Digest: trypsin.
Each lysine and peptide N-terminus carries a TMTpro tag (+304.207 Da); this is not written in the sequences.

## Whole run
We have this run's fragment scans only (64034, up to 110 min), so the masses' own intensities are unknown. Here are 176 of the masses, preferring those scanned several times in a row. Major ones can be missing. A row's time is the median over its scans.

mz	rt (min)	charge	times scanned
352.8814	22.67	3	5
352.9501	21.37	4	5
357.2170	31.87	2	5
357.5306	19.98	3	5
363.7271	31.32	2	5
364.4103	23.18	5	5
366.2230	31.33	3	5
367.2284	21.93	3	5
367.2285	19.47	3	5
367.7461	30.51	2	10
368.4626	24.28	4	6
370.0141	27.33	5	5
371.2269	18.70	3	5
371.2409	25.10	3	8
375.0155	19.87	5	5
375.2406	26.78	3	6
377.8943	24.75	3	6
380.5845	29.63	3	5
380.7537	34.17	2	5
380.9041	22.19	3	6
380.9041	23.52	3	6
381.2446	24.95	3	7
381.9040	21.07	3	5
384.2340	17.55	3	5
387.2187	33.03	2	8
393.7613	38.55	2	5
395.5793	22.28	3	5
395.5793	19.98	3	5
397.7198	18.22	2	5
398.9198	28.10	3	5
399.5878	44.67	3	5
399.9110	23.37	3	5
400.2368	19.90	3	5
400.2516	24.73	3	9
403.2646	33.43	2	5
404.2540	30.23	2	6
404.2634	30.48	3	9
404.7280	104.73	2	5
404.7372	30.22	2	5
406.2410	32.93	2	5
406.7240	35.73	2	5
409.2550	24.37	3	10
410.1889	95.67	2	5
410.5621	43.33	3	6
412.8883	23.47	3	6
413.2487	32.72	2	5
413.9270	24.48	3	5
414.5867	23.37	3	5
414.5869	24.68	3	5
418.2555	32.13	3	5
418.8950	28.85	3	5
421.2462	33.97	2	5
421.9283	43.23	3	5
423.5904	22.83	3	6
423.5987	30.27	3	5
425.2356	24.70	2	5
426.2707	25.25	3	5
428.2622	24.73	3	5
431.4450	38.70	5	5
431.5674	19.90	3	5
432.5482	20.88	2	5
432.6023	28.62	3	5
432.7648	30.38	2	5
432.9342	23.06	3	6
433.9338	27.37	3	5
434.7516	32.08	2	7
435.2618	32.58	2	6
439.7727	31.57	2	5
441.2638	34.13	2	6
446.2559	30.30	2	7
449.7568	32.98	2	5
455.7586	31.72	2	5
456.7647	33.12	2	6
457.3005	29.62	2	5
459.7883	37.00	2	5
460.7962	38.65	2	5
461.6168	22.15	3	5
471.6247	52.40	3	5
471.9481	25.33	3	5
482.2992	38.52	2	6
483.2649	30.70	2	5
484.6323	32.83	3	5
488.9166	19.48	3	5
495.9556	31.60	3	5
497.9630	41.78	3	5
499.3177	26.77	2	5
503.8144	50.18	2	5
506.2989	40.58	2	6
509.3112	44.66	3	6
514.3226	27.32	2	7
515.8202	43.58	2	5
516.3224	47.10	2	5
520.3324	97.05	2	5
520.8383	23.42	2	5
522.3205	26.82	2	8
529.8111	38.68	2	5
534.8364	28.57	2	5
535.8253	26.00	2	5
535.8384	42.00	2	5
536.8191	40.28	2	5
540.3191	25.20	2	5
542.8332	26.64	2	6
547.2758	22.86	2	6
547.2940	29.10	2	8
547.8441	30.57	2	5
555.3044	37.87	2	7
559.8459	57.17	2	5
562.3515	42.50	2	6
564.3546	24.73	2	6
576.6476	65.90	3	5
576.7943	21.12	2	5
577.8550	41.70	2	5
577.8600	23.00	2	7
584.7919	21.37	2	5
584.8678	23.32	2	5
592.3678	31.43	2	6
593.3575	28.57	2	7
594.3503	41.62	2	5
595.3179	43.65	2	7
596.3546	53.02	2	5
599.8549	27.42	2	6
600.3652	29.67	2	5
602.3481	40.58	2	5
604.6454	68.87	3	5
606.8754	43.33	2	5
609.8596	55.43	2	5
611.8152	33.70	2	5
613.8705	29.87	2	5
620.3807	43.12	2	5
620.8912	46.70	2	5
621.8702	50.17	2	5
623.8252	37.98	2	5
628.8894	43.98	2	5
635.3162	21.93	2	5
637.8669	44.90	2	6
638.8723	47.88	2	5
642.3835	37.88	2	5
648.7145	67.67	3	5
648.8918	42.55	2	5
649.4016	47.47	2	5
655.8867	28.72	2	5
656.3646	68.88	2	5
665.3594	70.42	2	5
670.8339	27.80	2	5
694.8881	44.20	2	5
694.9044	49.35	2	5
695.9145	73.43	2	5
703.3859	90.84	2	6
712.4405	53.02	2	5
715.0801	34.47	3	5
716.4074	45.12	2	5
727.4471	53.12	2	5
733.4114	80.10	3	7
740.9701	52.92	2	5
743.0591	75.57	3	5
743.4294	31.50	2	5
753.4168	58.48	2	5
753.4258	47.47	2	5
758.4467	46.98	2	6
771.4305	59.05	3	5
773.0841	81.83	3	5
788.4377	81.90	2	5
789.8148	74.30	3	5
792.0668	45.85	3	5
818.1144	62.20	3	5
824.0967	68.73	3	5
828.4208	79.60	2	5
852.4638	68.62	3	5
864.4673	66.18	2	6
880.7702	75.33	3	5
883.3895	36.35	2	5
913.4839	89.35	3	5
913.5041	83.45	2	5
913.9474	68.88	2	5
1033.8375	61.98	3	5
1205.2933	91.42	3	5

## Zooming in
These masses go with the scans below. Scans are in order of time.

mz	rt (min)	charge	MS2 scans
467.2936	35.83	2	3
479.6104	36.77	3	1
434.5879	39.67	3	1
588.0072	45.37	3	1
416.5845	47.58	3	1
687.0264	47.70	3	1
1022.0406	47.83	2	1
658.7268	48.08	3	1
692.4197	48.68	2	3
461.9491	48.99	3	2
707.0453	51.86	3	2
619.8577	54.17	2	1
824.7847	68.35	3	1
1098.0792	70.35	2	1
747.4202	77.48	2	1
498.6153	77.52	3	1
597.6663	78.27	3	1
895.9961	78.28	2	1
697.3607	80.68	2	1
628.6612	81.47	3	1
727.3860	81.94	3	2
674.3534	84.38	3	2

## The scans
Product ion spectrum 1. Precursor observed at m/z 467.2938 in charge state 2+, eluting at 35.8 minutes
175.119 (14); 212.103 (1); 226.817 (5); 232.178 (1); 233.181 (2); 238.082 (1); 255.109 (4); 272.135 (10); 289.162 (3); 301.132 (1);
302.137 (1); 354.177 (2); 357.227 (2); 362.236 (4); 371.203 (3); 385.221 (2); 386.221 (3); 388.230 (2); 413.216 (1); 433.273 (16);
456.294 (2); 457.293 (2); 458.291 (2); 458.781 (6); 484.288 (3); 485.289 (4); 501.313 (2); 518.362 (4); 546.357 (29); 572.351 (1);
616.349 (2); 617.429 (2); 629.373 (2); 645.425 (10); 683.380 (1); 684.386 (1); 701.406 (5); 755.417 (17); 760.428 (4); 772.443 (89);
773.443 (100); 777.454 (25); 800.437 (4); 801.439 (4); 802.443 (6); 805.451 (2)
Fragment assignments: none made
Likeliest peptide: none found

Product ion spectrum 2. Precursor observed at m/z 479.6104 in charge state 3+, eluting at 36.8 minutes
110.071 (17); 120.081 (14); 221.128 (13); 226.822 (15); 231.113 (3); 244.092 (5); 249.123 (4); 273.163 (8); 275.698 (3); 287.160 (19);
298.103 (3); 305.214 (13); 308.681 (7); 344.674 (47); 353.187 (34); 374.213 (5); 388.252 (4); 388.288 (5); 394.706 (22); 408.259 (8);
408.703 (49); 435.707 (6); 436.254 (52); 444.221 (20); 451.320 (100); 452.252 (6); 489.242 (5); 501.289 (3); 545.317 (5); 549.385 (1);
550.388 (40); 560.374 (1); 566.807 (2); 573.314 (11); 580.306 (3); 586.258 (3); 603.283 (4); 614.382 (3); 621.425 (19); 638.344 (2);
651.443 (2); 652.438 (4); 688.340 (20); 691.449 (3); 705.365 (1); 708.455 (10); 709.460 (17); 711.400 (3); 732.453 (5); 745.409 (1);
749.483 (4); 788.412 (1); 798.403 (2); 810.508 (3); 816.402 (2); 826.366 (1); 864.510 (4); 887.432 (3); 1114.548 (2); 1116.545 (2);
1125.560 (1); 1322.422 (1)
Fragment assignments: {"y1": 451.32, "y2": 550.39, "y2++": 275.70, "y3": 621.43, "y4": 749.48, "y5": 864.51, "y6++": 501.29, "b1": 436.25, "b2": 573.31, "b2++": 287.16, "b3": 688.34, "b3++": 344.67, "b4": 816.40, "b4++": 408.70, "b5": 887.43, "b5++": 444.22, "y4-NH3": 732.45, "b5-NH3++": 435.71, "a1": 408.26, "a2": 545.32, "int. DQ": 244.09, "Imm-H": 110.07, "intact tag": 305.21}
Likeliest peptide: MHDQAVK
Confidence: 0.99

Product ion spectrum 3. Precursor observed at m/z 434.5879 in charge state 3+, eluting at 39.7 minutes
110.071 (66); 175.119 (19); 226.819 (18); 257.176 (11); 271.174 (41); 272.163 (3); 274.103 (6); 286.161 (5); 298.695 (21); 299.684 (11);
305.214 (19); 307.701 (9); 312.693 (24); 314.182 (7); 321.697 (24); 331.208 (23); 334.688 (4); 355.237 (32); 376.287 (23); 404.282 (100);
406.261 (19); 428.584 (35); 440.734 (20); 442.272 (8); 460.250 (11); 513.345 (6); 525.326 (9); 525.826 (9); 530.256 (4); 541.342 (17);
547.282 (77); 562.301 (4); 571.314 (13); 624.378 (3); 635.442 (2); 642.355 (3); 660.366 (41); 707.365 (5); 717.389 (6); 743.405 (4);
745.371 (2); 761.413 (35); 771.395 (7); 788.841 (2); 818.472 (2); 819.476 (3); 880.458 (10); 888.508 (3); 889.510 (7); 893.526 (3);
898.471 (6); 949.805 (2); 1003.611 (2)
Fragment assignments: {"y1": 175.12, "y3": 331.21, "y4": 460.25, "y5": 547.28, "y6": 660.37, "y7": 761.41, "y8": 898.47, "b1": 404.28, "b2": 541.34, "b2++": 271.17, "b3++": 321.70, "y3-NH3": 314.18, "y5-NH3": 530.26, "y6-H2O": 642.36, "y7-H2O": 743.41, "y8-H2O": 880.46, "y8-H2O++": 440.73, "b3-H2O": 624.38, "b3-H2O++": 312.69, "a1": 376.29, "a2": 513.35, "precursor-H2O+++": 428.58, "int. SEG": 274.10, "Imm-H": 110.07, "intact tag": 305.21}
Likeliest peptide: VHTLSEGVR
Confidence: 0.99

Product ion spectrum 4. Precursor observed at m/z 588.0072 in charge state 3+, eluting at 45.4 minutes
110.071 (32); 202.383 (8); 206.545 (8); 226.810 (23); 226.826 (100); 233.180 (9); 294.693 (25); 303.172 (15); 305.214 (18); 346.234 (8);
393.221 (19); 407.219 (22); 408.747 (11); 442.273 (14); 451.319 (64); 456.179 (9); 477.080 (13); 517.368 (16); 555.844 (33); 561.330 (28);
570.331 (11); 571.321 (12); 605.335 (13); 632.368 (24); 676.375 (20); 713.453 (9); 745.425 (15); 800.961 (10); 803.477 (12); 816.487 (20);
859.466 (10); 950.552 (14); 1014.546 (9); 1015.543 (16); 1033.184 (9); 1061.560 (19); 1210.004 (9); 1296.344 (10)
Fragment assignments: {"y1": 451.32, "y2++": 294.69, "y4": 816.49, "y4++": 408.75, "b3": 561.33, "b4": 632.37, "b8": 1061.56, "Imm-H": 110.07, "intact tag": 305.21}
Likeliest peptide: NAAAQSVDIHK
Confidence: 0.99

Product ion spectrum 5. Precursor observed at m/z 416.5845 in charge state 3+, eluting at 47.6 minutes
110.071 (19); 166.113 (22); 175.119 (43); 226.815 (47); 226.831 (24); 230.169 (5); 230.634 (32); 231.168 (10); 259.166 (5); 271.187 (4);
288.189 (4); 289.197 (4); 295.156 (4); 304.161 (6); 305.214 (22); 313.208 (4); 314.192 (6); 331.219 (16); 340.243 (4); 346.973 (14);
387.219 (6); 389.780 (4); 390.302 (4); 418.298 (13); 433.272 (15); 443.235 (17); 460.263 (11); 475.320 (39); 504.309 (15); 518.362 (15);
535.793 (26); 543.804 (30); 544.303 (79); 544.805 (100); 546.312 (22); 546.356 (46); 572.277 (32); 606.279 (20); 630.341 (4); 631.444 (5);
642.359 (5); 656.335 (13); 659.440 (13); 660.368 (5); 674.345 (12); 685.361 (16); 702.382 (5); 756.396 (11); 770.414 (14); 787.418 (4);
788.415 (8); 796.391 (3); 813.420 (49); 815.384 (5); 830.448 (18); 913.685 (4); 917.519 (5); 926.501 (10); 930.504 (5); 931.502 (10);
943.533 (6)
Fragment assignments: {"y1": 175.12, "y2": 331.22, "y2++": 166.11, "y3": 460.26, "y3++": 230.63, "y4++": 295.16, "y5": 702.38, "y6++": 387.22, "y7": 830.45, "b1": 418.30, "b2": 475.32, "b3": 546.36, "b4": 659.44, "b6": 917.52, "y2-H2O": 313.21, "y2-NH3": 314.19, "y3-NH3": 443.24, "y4-NH3": 572.28, "y5-NH3": 685.36, "y6-NH3": 756.40, "y7-NH3": 813.42, "a1": 390.30, "a3": 518.36, "a4": 631.44, "intact tag": 305.21}
Likeliest peptide: LGALEERR
Confidence: 0.99

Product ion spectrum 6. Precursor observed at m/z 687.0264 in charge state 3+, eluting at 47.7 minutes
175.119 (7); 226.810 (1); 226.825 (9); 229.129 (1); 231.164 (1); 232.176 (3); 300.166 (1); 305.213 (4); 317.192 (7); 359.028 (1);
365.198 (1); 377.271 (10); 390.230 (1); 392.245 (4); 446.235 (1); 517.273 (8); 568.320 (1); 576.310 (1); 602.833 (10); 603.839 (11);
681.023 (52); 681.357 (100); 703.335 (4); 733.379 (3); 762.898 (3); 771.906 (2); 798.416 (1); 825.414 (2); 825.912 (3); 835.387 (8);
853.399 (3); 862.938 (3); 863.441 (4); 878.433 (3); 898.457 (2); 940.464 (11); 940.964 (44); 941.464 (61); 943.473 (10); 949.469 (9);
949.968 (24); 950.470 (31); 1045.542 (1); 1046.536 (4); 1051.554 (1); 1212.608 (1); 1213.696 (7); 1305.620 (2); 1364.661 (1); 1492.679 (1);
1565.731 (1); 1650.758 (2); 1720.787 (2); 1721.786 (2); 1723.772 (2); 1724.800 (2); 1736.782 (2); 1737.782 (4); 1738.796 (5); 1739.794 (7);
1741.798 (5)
Fragment assignments: {"y1": 175.12, "y3": 317.19, "y4": 446.24, "y5": 517.27, "y7": 703.34, "y8++": 568.32, "y9++": 603.84, "y12++": 733.38, "b1": 392.25, "b5": 853.40, "b9++": 771.91, "y2-NH3": 229.13, "y3-NH3": 300.17, "y13-H2O++": 825.41, "b2-H2O": 576.31, "b5-H2O": 835.39, "b9-H2O++": 762.90, "b10-H2O++": 798.42, "b11-H2O++": 862.94, "b12-H2O++": 898.46, "precursor-H2O+++": 681.02, "precursor-NH3+++": 681.36, "intact tag": 305.21, "y13-H2O++ isotope": 825.91, "b11-H2O++ isotope": 863.44}
Likeliest peptide: SW(ox)GSDAKGEAEAAR
Confidence: 0.90

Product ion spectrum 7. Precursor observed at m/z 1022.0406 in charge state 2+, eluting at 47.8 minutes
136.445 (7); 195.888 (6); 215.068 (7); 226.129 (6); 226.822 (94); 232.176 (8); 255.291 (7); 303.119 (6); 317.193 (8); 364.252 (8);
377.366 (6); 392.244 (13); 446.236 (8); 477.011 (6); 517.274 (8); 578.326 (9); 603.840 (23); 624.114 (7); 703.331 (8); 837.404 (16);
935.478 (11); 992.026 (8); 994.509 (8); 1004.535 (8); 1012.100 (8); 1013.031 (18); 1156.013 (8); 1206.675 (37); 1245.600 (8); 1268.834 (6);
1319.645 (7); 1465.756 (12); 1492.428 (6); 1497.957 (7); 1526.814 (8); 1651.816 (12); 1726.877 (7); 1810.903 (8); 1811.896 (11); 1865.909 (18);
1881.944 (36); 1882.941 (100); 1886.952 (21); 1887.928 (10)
Against scan 6, the neutral mass is about 15.99 Da lighter. The peaks in common include that scan's b1, y3, y4, y5, y7 and y9++. Shifted by that mass: scan 6's b5 to 837.40.
Fragment assignments: {"y3": 317.19, "y4": 446.24, "y5": 517.27, "y7": 703.33, "y9": 1206.68, "y9++": 603.84, "y12": 1465.76, "y13": 1651.82, "b1": 392.24, "b2": 578.33, "b5": 837.40, "b9": 1526.81, "b11": 1726.88, "a1": 364.25, "precursor-H2O++": 1013.03}
Likeliest peptide: SWGSDAKGEAEAAR
Confidence: 0.99

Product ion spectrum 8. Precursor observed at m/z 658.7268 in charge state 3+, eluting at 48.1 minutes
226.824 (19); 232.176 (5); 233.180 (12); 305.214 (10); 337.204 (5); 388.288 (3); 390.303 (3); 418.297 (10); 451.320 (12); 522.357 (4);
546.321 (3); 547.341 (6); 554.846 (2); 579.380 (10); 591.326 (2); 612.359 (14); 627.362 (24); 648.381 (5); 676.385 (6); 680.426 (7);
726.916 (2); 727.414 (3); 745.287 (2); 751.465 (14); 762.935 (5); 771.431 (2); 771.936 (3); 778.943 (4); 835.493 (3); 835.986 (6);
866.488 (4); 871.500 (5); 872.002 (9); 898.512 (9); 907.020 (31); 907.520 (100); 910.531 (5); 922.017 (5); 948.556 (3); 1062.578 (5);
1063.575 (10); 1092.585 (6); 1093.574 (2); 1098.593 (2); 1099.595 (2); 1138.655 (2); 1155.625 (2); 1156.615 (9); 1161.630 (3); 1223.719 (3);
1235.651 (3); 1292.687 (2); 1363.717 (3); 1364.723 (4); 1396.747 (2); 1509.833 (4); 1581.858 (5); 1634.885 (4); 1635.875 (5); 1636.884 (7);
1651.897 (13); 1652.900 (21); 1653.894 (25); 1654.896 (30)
Fragment assignments: {"y1": 451.32, "y2": 522.36, "y3": 579.38, "y4": 680.43, "y5": 751.47, "y6": 866.49, "y9++": 778.94, "b1": 418.30, "b2": 547.34, "b3": 676.39, "b4++": 554.85, "b5": 1223.72, "b5++": 612.36, "b8++": 726.92, "a1": 390.30, "intact tag": 305.21, "b8++ isotope": 727.41}
Likeliest peptide: LEEKDATGAK
Confidence: 0.99

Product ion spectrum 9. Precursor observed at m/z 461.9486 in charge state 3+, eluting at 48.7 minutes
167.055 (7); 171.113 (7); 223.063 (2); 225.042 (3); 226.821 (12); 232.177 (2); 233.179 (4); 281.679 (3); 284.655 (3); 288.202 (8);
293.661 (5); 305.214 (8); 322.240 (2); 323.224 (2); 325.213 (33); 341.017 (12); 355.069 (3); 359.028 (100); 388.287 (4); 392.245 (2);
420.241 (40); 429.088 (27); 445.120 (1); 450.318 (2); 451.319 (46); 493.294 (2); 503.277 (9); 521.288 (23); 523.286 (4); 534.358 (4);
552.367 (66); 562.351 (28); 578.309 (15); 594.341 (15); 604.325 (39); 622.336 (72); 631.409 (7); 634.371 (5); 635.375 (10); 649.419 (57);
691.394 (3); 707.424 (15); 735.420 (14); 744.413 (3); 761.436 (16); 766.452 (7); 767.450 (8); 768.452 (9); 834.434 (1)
Fragment assignments: {"y1": 451.32, "y2": 552.37, "y3": 649.42, "y3++": 325.21, "b1": 392.25, "b2": 521.29, "b3": 622.34, "b4": 735.42, "y2-H2O": 534.36, "y3-H2O": 631.41, "b2-H2O": 503.28, "b3-H2O": 604.33, "a2": 493.29, "a3": 594.34, "a4": 707.42, "intact tag": 305.21}
Likeliest peptide: SETLPTK
Confidence: 0.99

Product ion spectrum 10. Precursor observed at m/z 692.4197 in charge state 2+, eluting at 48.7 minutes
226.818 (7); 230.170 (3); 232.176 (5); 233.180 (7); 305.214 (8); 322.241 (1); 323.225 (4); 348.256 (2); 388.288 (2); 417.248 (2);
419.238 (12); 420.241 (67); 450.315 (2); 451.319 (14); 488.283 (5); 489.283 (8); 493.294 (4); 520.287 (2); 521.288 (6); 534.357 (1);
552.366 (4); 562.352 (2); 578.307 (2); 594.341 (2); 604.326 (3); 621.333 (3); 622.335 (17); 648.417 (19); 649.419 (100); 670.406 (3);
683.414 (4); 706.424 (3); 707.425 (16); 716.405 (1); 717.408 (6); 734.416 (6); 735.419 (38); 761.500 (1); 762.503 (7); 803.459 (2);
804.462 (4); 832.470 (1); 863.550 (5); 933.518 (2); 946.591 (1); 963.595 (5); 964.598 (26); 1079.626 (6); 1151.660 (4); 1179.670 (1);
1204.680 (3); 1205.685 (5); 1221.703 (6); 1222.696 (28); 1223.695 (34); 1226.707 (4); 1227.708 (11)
The same neutral mass as scan 9, in a different charge state and at about the same time. Recurring here: that scan's b2, b3, b4, y1, y2 and y3.
Fragment assignments: {"y1": 451.32, "y2": 552.37, "y3": 649.42, "y4": 762.50, "y5": 863.55, "b2": 521.29, "b3": 622.34, "b4": 735.42, "b5": 832.47, "b6": 933.52, "y2-H2O": 534.36, "y6-NH3++": 488.28, "b3-H2O": 604.33, "b4-H2O": 717.41, "a2": 493.29, "a3": 594.34, "a4": 707.43, "precursor-H2O++": 683.41, "intact tag": 305.21}
Likeliest peptide: SETLPTK
Confidence: 0.98

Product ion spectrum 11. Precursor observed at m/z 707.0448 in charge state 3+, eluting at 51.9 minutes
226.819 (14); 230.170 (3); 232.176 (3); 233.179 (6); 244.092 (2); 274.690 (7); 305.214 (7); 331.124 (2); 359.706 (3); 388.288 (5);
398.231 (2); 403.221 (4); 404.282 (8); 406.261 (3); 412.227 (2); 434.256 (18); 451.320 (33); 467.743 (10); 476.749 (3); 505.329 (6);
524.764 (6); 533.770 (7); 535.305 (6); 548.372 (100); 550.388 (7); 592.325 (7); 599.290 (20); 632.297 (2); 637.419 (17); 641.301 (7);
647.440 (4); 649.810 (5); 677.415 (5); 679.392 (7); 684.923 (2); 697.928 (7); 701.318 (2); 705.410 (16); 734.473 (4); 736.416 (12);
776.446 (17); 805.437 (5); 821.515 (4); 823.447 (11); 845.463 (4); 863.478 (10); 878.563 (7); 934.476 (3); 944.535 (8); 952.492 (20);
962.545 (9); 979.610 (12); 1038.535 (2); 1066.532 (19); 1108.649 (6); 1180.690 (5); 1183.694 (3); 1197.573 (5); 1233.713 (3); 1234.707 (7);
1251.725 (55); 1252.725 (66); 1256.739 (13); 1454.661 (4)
Fragment assignments: {"y1": 451.32, "y2": 548.37, "y2++": 274.69, "y3": 647.44, "y4": 734.47, "b1": 404.28, "b2": 505.33, "b4": 679.39, "b5": 736.42, "b6": 823.45, "b7": 952.49, "b8": 1066.53, "b9": 1197.57, "b6-H2O": 805.44, "b7-H2O": 934.48, "b12-H2O": 1454.66, "a8": 1038.54, "int. SEN": 331.12, "intact tag": 305.21}
Likeliest peptide: VTSSGSENMTSSVPK
Confidence: 0.99
Likely interfering peptide: ETGIASVK/2 at m/z 706.93, with b2 535.31, y2 550.39, b3 592.33, y3 637.42, b4 705.41, b5 776.45, b6 863.48, y6 878.56, b7 962.55, y7 979.61

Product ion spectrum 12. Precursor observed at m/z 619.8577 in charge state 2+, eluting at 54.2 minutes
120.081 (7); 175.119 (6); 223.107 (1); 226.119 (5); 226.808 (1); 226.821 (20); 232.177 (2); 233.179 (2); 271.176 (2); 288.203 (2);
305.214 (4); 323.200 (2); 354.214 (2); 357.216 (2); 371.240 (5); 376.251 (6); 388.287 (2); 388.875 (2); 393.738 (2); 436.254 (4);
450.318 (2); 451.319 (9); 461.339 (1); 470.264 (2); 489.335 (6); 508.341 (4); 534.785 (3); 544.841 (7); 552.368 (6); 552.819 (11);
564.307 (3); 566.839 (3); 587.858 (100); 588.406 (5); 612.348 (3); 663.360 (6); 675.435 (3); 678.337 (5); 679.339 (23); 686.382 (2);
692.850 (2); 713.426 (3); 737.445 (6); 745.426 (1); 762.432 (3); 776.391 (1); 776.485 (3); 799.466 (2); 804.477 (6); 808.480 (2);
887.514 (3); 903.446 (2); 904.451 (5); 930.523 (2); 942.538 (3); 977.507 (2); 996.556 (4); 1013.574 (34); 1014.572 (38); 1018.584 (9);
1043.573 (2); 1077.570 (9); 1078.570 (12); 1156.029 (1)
Fragment assignments: {"y1": 175.12, "y2": 288.20, "b1": 376.25, "b2": 489.34, "b3": 588.41, "b4": 675.44, "b5": 804.48, "y2-NH3": 271.18, "y3-CH4SO": 371.24, "y6-CH4SO": 686.38, "y7-CH4SO": 799.47, "b6-CH4SO": 887.51, "a2": 461.34, "a5": 776.49, "precursor-CH4SO++": 587.86, "intact tag": 305.21}
Likeliest peptide: ALVSEM(ox)LR
Confidence: 0.90
Likely interfering peptide: MQDPQFAGQTK/3 at m/z 620.34, with y1 451.32, y2 552.37, b3 679.34, y4 737.45, b4 776.39, y5 808.48, b5 904.45

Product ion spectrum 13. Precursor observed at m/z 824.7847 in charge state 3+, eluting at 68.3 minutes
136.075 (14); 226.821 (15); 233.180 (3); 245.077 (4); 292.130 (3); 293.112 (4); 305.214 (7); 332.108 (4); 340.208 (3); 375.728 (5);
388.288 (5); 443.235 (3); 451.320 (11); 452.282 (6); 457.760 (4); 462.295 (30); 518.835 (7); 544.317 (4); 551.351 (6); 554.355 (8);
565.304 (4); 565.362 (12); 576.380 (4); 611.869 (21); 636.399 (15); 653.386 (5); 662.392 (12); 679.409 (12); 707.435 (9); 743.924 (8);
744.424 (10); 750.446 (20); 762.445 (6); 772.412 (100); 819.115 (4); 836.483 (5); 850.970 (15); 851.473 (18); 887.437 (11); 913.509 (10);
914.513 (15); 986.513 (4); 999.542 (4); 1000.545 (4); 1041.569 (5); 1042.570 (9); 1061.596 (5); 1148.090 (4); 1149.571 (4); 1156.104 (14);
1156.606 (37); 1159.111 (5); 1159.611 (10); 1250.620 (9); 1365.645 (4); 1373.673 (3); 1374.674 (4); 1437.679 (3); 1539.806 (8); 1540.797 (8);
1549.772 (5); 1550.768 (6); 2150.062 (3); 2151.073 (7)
Fragment assignments: {"y5": 544.32, "y7": 772.41, "y8": 887.44, "y9": 986.51, "y10": 1149.57, "y11": 1250.62, "y12": 1365.65, "y14": 1549.77, "b3++": 462.30, "b4++": 518.84, "b5++": 554.36, "b6++": 611.87, "b7++": 662.39, "b8++": 743.92, "b10++": 850.97, "b13++": 1000.55, "b7-H2O++": 653.39, "precursor-NH3+++": 819.12, "Imm-Y": 136.08, "intact tag": 305.21, "b8++ isotope": 744.42, "b10++ isotope": 851.47, "y14 isotope": 1550.77}
Likeliest peptide: KADLADTYVDPMAAQVR
Confidence: 0.99
Likely interfering peptide: FVQAYQSDEVYEAANK/3 at m/z 824.10, with y1 451.32, b2 551.35, y2 565.36, y3 636.40, b3 679.41, y4 707.44, b4 750.45, y5 836.48, b5 913.51, y6 999.54, b6 1041.57

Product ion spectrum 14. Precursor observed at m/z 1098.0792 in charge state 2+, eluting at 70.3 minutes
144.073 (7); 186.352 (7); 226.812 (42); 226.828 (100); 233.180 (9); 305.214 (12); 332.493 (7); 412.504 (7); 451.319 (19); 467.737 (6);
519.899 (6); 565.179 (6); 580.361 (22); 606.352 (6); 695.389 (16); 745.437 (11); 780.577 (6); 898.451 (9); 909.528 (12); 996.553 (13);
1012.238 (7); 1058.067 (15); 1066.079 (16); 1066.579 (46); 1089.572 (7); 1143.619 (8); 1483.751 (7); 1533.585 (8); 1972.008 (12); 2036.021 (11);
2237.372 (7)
Fragment assignments: {"y1": 451.32, "y2": 580.36, "y3": 695.39, "y5": 909.53, "y6": 996.55, "y7": 1143.62, "b11-NH3": 1483.75, "a3": 606.35, "precursor-CH4SO++": 1066.08, "precursor-NH3++": 1089.57, "intact tag": 305.21}
Likeliest peptide: SNQM(ox)TGLFSTIDEK
Confidence: 0.90

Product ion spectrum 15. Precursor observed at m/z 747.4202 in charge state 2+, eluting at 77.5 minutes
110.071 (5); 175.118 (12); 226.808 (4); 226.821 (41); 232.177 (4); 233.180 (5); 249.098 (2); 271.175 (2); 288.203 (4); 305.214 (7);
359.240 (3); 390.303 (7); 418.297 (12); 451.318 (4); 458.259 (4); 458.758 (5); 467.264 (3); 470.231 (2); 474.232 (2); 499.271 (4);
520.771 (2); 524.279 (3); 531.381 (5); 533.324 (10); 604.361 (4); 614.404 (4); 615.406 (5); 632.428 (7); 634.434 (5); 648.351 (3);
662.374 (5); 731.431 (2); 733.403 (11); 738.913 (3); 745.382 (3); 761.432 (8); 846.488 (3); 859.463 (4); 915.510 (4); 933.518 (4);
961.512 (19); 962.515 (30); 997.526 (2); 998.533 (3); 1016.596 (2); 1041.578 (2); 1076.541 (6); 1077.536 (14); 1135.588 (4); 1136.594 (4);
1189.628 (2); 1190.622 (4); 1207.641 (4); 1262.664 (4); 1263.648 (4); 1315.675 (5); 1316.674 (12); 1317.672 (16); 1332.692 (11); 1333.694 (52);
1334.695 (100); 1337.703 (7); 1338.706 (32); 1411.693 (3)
Fragment assignments: {"y1": 175.12, "y2": 288.20, "y3": 359.24, "y6": 648.35, "y7": 761.43, "y9": 961.51, "y10": 1076.54, "b1": 418.30, "b2": 533.32, "b3": 604.36, "b4": 733.40, "b5": 846.49, "b6": 933.52, "b8": 1135.59, "y2-NH3": 271.18, "b6-H2O": 915.51, "a1": 390.30, "intact tag": 305.21, "b8 isotope": 1136.59}
Likeliest peptide: IDAELSMAALR
Confidence: 0.99

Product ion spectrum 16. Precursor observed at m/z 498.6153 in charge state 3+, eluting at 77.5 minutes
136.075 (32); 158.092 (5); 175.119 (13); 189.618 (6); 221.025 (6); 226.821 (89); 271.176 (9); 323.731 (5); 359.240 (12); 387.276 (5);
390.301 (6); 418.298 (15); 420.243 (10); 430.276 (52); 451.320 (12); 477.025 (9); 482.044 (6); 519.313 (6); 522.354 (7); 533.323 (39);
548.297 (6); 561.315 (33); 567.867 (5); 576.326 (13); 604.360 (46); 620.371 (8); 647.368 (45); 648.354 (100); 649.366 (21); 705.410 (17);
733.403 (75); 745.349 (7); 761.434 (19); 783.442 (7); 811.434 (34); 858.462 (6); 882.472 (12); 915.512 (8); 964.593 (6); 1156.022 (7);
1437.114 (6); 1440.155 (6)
Same neutral mass as scan 15, at another charge and at about the same time. Recurring here: that scan's b1, b2, b3, b4, y1, y3, y6 and y7.
Fragment assignments: {"y1": 175.12, "y3": 359.24, "y4": 430.28, "y5": 561.32, "y6": 648.35, "y7": 761.43, "b1": 418.30, "b2": 533.32, "b3": 604.36, "b4": 733.40, "y1-NH3": 158.09, "y2-NH3": 271.18, "b6-H2O": 915.51, "a1": 390.30, "a4": 705.41}
Likeliest peptide: IDAELSMAALR
Confidence: 0.99

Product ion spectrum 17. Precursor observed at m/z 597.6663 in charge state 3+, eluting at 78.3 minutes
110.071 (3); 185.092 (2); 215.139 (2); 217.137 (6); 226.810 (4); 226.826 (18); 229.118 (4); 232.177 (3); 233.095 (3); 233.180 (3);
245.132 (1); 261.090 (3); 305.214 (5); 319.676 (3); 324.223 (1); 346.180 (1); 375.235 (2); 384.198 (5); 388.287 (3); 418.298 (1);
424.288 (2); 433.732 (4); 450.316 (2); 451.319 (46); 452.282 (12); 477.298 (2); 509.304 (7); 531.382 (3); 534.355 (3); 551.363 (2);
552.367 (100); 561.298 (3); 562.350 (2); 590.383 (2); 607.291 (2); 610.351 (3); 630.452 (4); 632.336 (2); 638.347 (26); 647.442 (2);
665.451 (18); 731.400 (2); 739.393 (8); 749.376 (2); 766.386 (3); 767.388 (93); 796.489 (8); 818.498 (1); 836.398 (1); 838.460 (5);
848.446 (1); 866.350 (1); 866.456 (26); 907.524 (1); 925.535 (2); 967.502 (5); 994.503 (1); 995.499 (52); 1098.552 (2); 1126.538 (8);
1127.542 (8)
Fragment assignments: {"y1": 451.32, "y2": 552.37, "y3": 665.45, "y4": 796.49, "y5": 925.54, "b1": 452.28, "b2": 509.30, "b3": 638.35, "b4": 767.39, "b5": 866.46, "b6": 995.50, "b7": 1126.54, "y2-H2O": 534.36, "y3-H2O": 647.44, "y3-H2O++": 324.22, "y5-H2O": 907.52, "b4-H2O": 749.38, "b5-H2O": 848.45, "a1": 424.29, "a3": 610.35, "a4": 739.39, "a5": 838.46, "a6": 967.50, "int. IT": 215.14, "int. MI-CO": 217.14, "int. EV": 229.12, "int. EM-CO": 233.10, "int. MI": 245.13, "int. EM": 261.09, "int. MIT": 346.18, "intact tag": 305.21, "b7 isotope": 1127.54}
Likeliest peptide: FGEEVEMITK
Confidence: 0.99

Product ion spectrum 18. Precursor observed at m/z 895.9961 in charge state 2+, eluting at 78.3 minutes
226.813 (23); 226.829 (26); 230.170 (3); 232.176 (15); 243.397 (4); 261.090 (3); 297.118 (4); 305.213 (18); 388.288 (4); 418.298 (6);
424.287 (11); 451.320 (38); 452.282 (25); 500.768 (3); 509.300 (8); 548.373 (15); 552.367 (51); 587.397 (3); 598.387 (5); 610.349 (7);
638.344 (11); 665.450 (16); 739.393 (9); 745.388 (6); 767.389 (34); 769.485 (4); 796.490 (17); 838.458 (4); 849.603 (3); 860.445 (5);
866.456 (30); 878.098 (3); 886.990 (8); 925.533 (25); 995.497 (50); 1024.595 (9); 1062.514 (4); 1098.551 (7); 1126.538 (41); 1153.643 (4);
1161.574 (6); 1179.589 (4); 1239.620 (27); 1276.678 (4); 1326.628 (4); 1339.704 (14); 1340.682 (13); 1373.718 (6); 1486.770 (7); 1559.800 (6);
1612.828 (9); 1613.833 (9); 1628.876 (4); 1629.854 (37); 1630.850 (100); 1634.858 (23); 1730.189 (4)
The same neutral mass as scan 17, at another charge and at about the same time. The peaks in common include scan 17's b5, b6, b7, y1, y2, y3, y4 and y5.
Fragment assignments: {"y1": 451.32, "y2": 552.37, "y3": 665.45, "y4": 796.49, "y5": 925.53, "y6": 1024.60, "y7": 1153.64, "y9": 1339.70, "b1": 452.28, "b2": 509.30, "b3": 638.34, "b4": 767.39, "b5": 866.46, "b6": 995.50, "b7": 1126.54, "b8": 1239.62, "b9": 1340.68, "a1": 424.29, "a3": 610.35, "a4": 739.39, "a5": 838.46, "a7": 1098.55, "precursor-H2O++": 886.99, "int. EM": 261.09, "intact tag": 305.21}
Likeliest peptide: FGEEVEMITK
Confidence: 0.99

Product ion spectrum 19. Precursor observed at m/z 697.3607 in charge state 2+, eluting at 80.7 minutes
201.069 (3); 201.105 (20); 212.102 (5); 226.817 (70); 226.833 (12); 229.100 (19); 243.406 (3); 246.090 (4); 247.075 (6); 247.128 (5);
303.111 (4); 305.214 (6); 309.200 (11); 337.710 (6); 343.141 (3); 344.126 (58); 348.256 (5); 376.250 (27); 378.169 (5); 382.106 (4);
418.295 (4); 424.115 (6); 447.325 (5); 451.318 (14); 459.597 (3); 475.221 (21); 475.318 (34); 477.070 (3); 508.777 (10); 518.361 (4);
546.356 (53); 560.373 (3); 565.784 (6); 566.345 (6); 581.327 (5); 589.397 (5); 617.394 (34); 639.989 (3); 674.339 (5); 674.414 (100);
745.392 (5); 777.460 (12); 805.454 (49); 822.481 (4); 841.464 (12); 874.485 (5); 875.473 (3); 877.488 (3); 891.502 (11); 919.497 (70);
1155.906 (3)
Fragment assignments: {"y2": 247.13, "y3": 378.17, "y4": 475.22, "b1": 376.25, "b2": 475.32, "b3": 546.36, "b4": 617.39, "b5": 674.41, "b6": 805.45, "b7": 919.50, "a1": 348.26, "a2": 447.33, "a3": 518.36, "a4": 589.40, "a6": 777.46, "a7": 891.50, "int. PM-CO": 201.11, "int. NP": 212.10, "int. PM": 229.10, "int. MN": 246.09, "int. MD": 247.08, "int. GMN": 303.11, "int. MNP": 343.14, "int. PMD": 344.13, "intact tag": 305.21}
Likeliest peptide: AVAAGMNPMDL
Confidence: 0.99

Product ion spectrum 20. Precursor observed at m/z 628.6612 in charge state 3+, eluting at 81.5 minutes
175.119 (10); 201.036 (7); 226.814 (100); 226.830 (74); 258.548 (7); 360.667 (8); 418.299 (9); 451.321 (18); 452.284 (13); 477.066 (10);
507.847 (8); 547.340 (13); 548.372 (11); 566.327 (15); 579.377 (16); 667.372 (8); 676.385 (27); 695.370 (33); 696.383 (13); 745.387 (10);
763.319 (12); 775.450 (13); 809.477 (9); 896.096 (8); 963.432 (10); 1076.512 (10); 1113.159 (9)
Fragment assignments: {"y1": 175.12, "y6": 763.32, "y8": 963.43, "y9": 1076.51, "b1": 452.28, "b2": 566.33, "b3": 695.37, "a3": 667.37}
Likeliest peptide: FNEILSLETNEDR
Confidence: 0.99

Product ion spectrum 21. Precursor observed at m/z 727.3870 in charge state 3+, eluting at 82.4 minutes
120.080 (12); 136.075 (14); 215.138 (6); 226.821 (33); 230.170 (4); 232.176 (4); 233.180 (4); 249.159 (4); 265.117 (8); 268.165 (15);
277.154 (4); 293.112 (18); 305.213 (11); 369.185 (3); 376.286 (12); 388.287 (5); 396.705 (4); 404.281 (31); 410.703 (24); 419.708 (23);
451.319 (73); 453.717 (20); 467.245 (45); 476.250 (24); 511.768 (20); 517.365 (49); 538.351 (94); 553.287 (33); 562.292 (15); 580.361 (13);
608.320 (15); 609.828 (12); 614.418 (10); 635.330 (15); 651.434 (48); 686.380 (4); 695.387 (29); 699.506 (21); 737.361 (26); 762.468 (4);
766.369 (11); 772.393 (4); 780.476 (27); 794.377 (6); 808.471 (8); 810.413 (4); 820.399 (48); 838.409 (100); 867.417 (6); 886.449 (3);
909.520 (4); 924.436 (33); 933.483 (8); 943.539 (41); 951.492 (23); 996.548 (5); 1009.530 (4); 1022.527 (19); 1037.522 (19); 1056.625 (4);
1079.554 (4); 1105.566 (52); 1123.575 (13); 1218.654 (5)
Against scan 14, the neutral mass is about 15.00 Da lighter. Shared peaks include that scan's y1, y2, y3, y5 and y6.
Fragment assignments: {"y1": 451.32, "y2": 580.36, "y3": 695.39, "y4": 808.47, "y5": 909.52, "y6": 996.55, "b3": 635.33, "b4": 766.37, "b5": 867.42, "b6": 924.44, "b7": 1037.52, "a7": 1009.53, "Imm-F": 120.08, "intact tag": 305.21}
Likeliest peptide: SN(deam)QMTGLFSTIDEK
Confidence: 0.65
Competing matches: SNQ(deam)MTGLFSTIDEK, probability 0.35
Same sequence; the site is what is uncertain.

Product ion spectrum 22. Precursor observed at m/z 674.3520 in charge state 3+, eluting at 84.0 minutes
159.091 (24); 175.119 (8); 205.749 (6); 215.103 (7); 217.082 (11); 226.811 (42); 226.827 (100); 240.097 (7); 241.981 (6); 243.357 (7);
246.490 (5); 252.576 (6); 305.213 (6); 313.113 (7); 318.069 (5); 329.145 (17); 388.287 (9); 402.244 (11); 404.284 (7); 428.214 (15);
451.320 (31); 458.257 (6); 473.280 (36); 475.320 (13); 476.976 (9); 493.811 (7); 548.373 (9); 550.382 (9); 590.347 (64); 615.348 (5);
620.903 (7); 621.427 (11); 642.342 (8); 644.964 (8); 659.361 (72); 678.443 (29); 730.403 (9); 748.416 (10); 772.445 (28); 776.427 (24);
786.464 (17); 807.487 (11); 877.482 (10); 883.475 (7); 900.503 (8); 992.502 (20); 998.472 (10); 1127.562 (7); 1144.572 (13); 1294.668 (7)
Fragment assignments: {"y1": 175.12, "y3": 402.24, "y4": 473.28, "y5": 659.36, "y6": 772.45, "y7": 900.50, "y9": 1144.57, "b1": 404.28, "b2": 475.32, "b3": 590.35, "b4": 776.43, "b5": 877.48, "b6": 992.50, "y5-NH3": 642.34, "y7-NH3": 883.48, "int. TD": 217.08, "Imm-W": 159.09, "intact tag": 305.21}
Likeliest peptide: VADWTDEQIWALNR
Confidence: 0.99

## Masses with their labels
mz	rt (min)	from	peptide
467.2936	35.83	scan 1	unknown
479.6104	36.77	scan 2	MHDQAVK
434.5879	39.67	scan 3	VHTLSEGVR
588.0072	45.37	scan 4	NAAAQSVDIHK
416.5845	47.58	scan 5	LGALEERR
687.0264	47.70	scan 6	SW(ox)GSDAKGEAEAAR
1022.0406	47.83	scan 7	SWGSDAKGEAEAAR
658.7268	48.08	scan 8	LEEKDATGAK
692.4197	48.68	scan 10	SETLPTK
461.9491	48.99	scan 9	SETLPTK
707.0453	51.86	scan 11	VTSSGSENMTSSVPK
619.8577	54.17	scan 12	ALVSEM(ox)LR
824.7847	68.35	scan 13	KADLADTYVDPMAAQVR
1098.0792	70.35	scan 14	SNQM(ox)TGLFSTIDEK
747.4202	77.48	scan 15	IDAELSMAALR
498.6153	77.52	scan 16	IDAELSMAALR
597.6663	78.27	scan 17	FGEEVEMITK
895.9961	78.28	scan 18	FGEEVEMITK
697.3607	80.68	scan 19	AVAAGMNPMDL
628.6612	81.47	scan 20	FNEILSLETNEDR
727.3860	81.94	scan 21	SN(deam)QMTGLFSTIDEK (site uncertain)
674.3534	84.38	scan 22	VADWTDEQIWALNR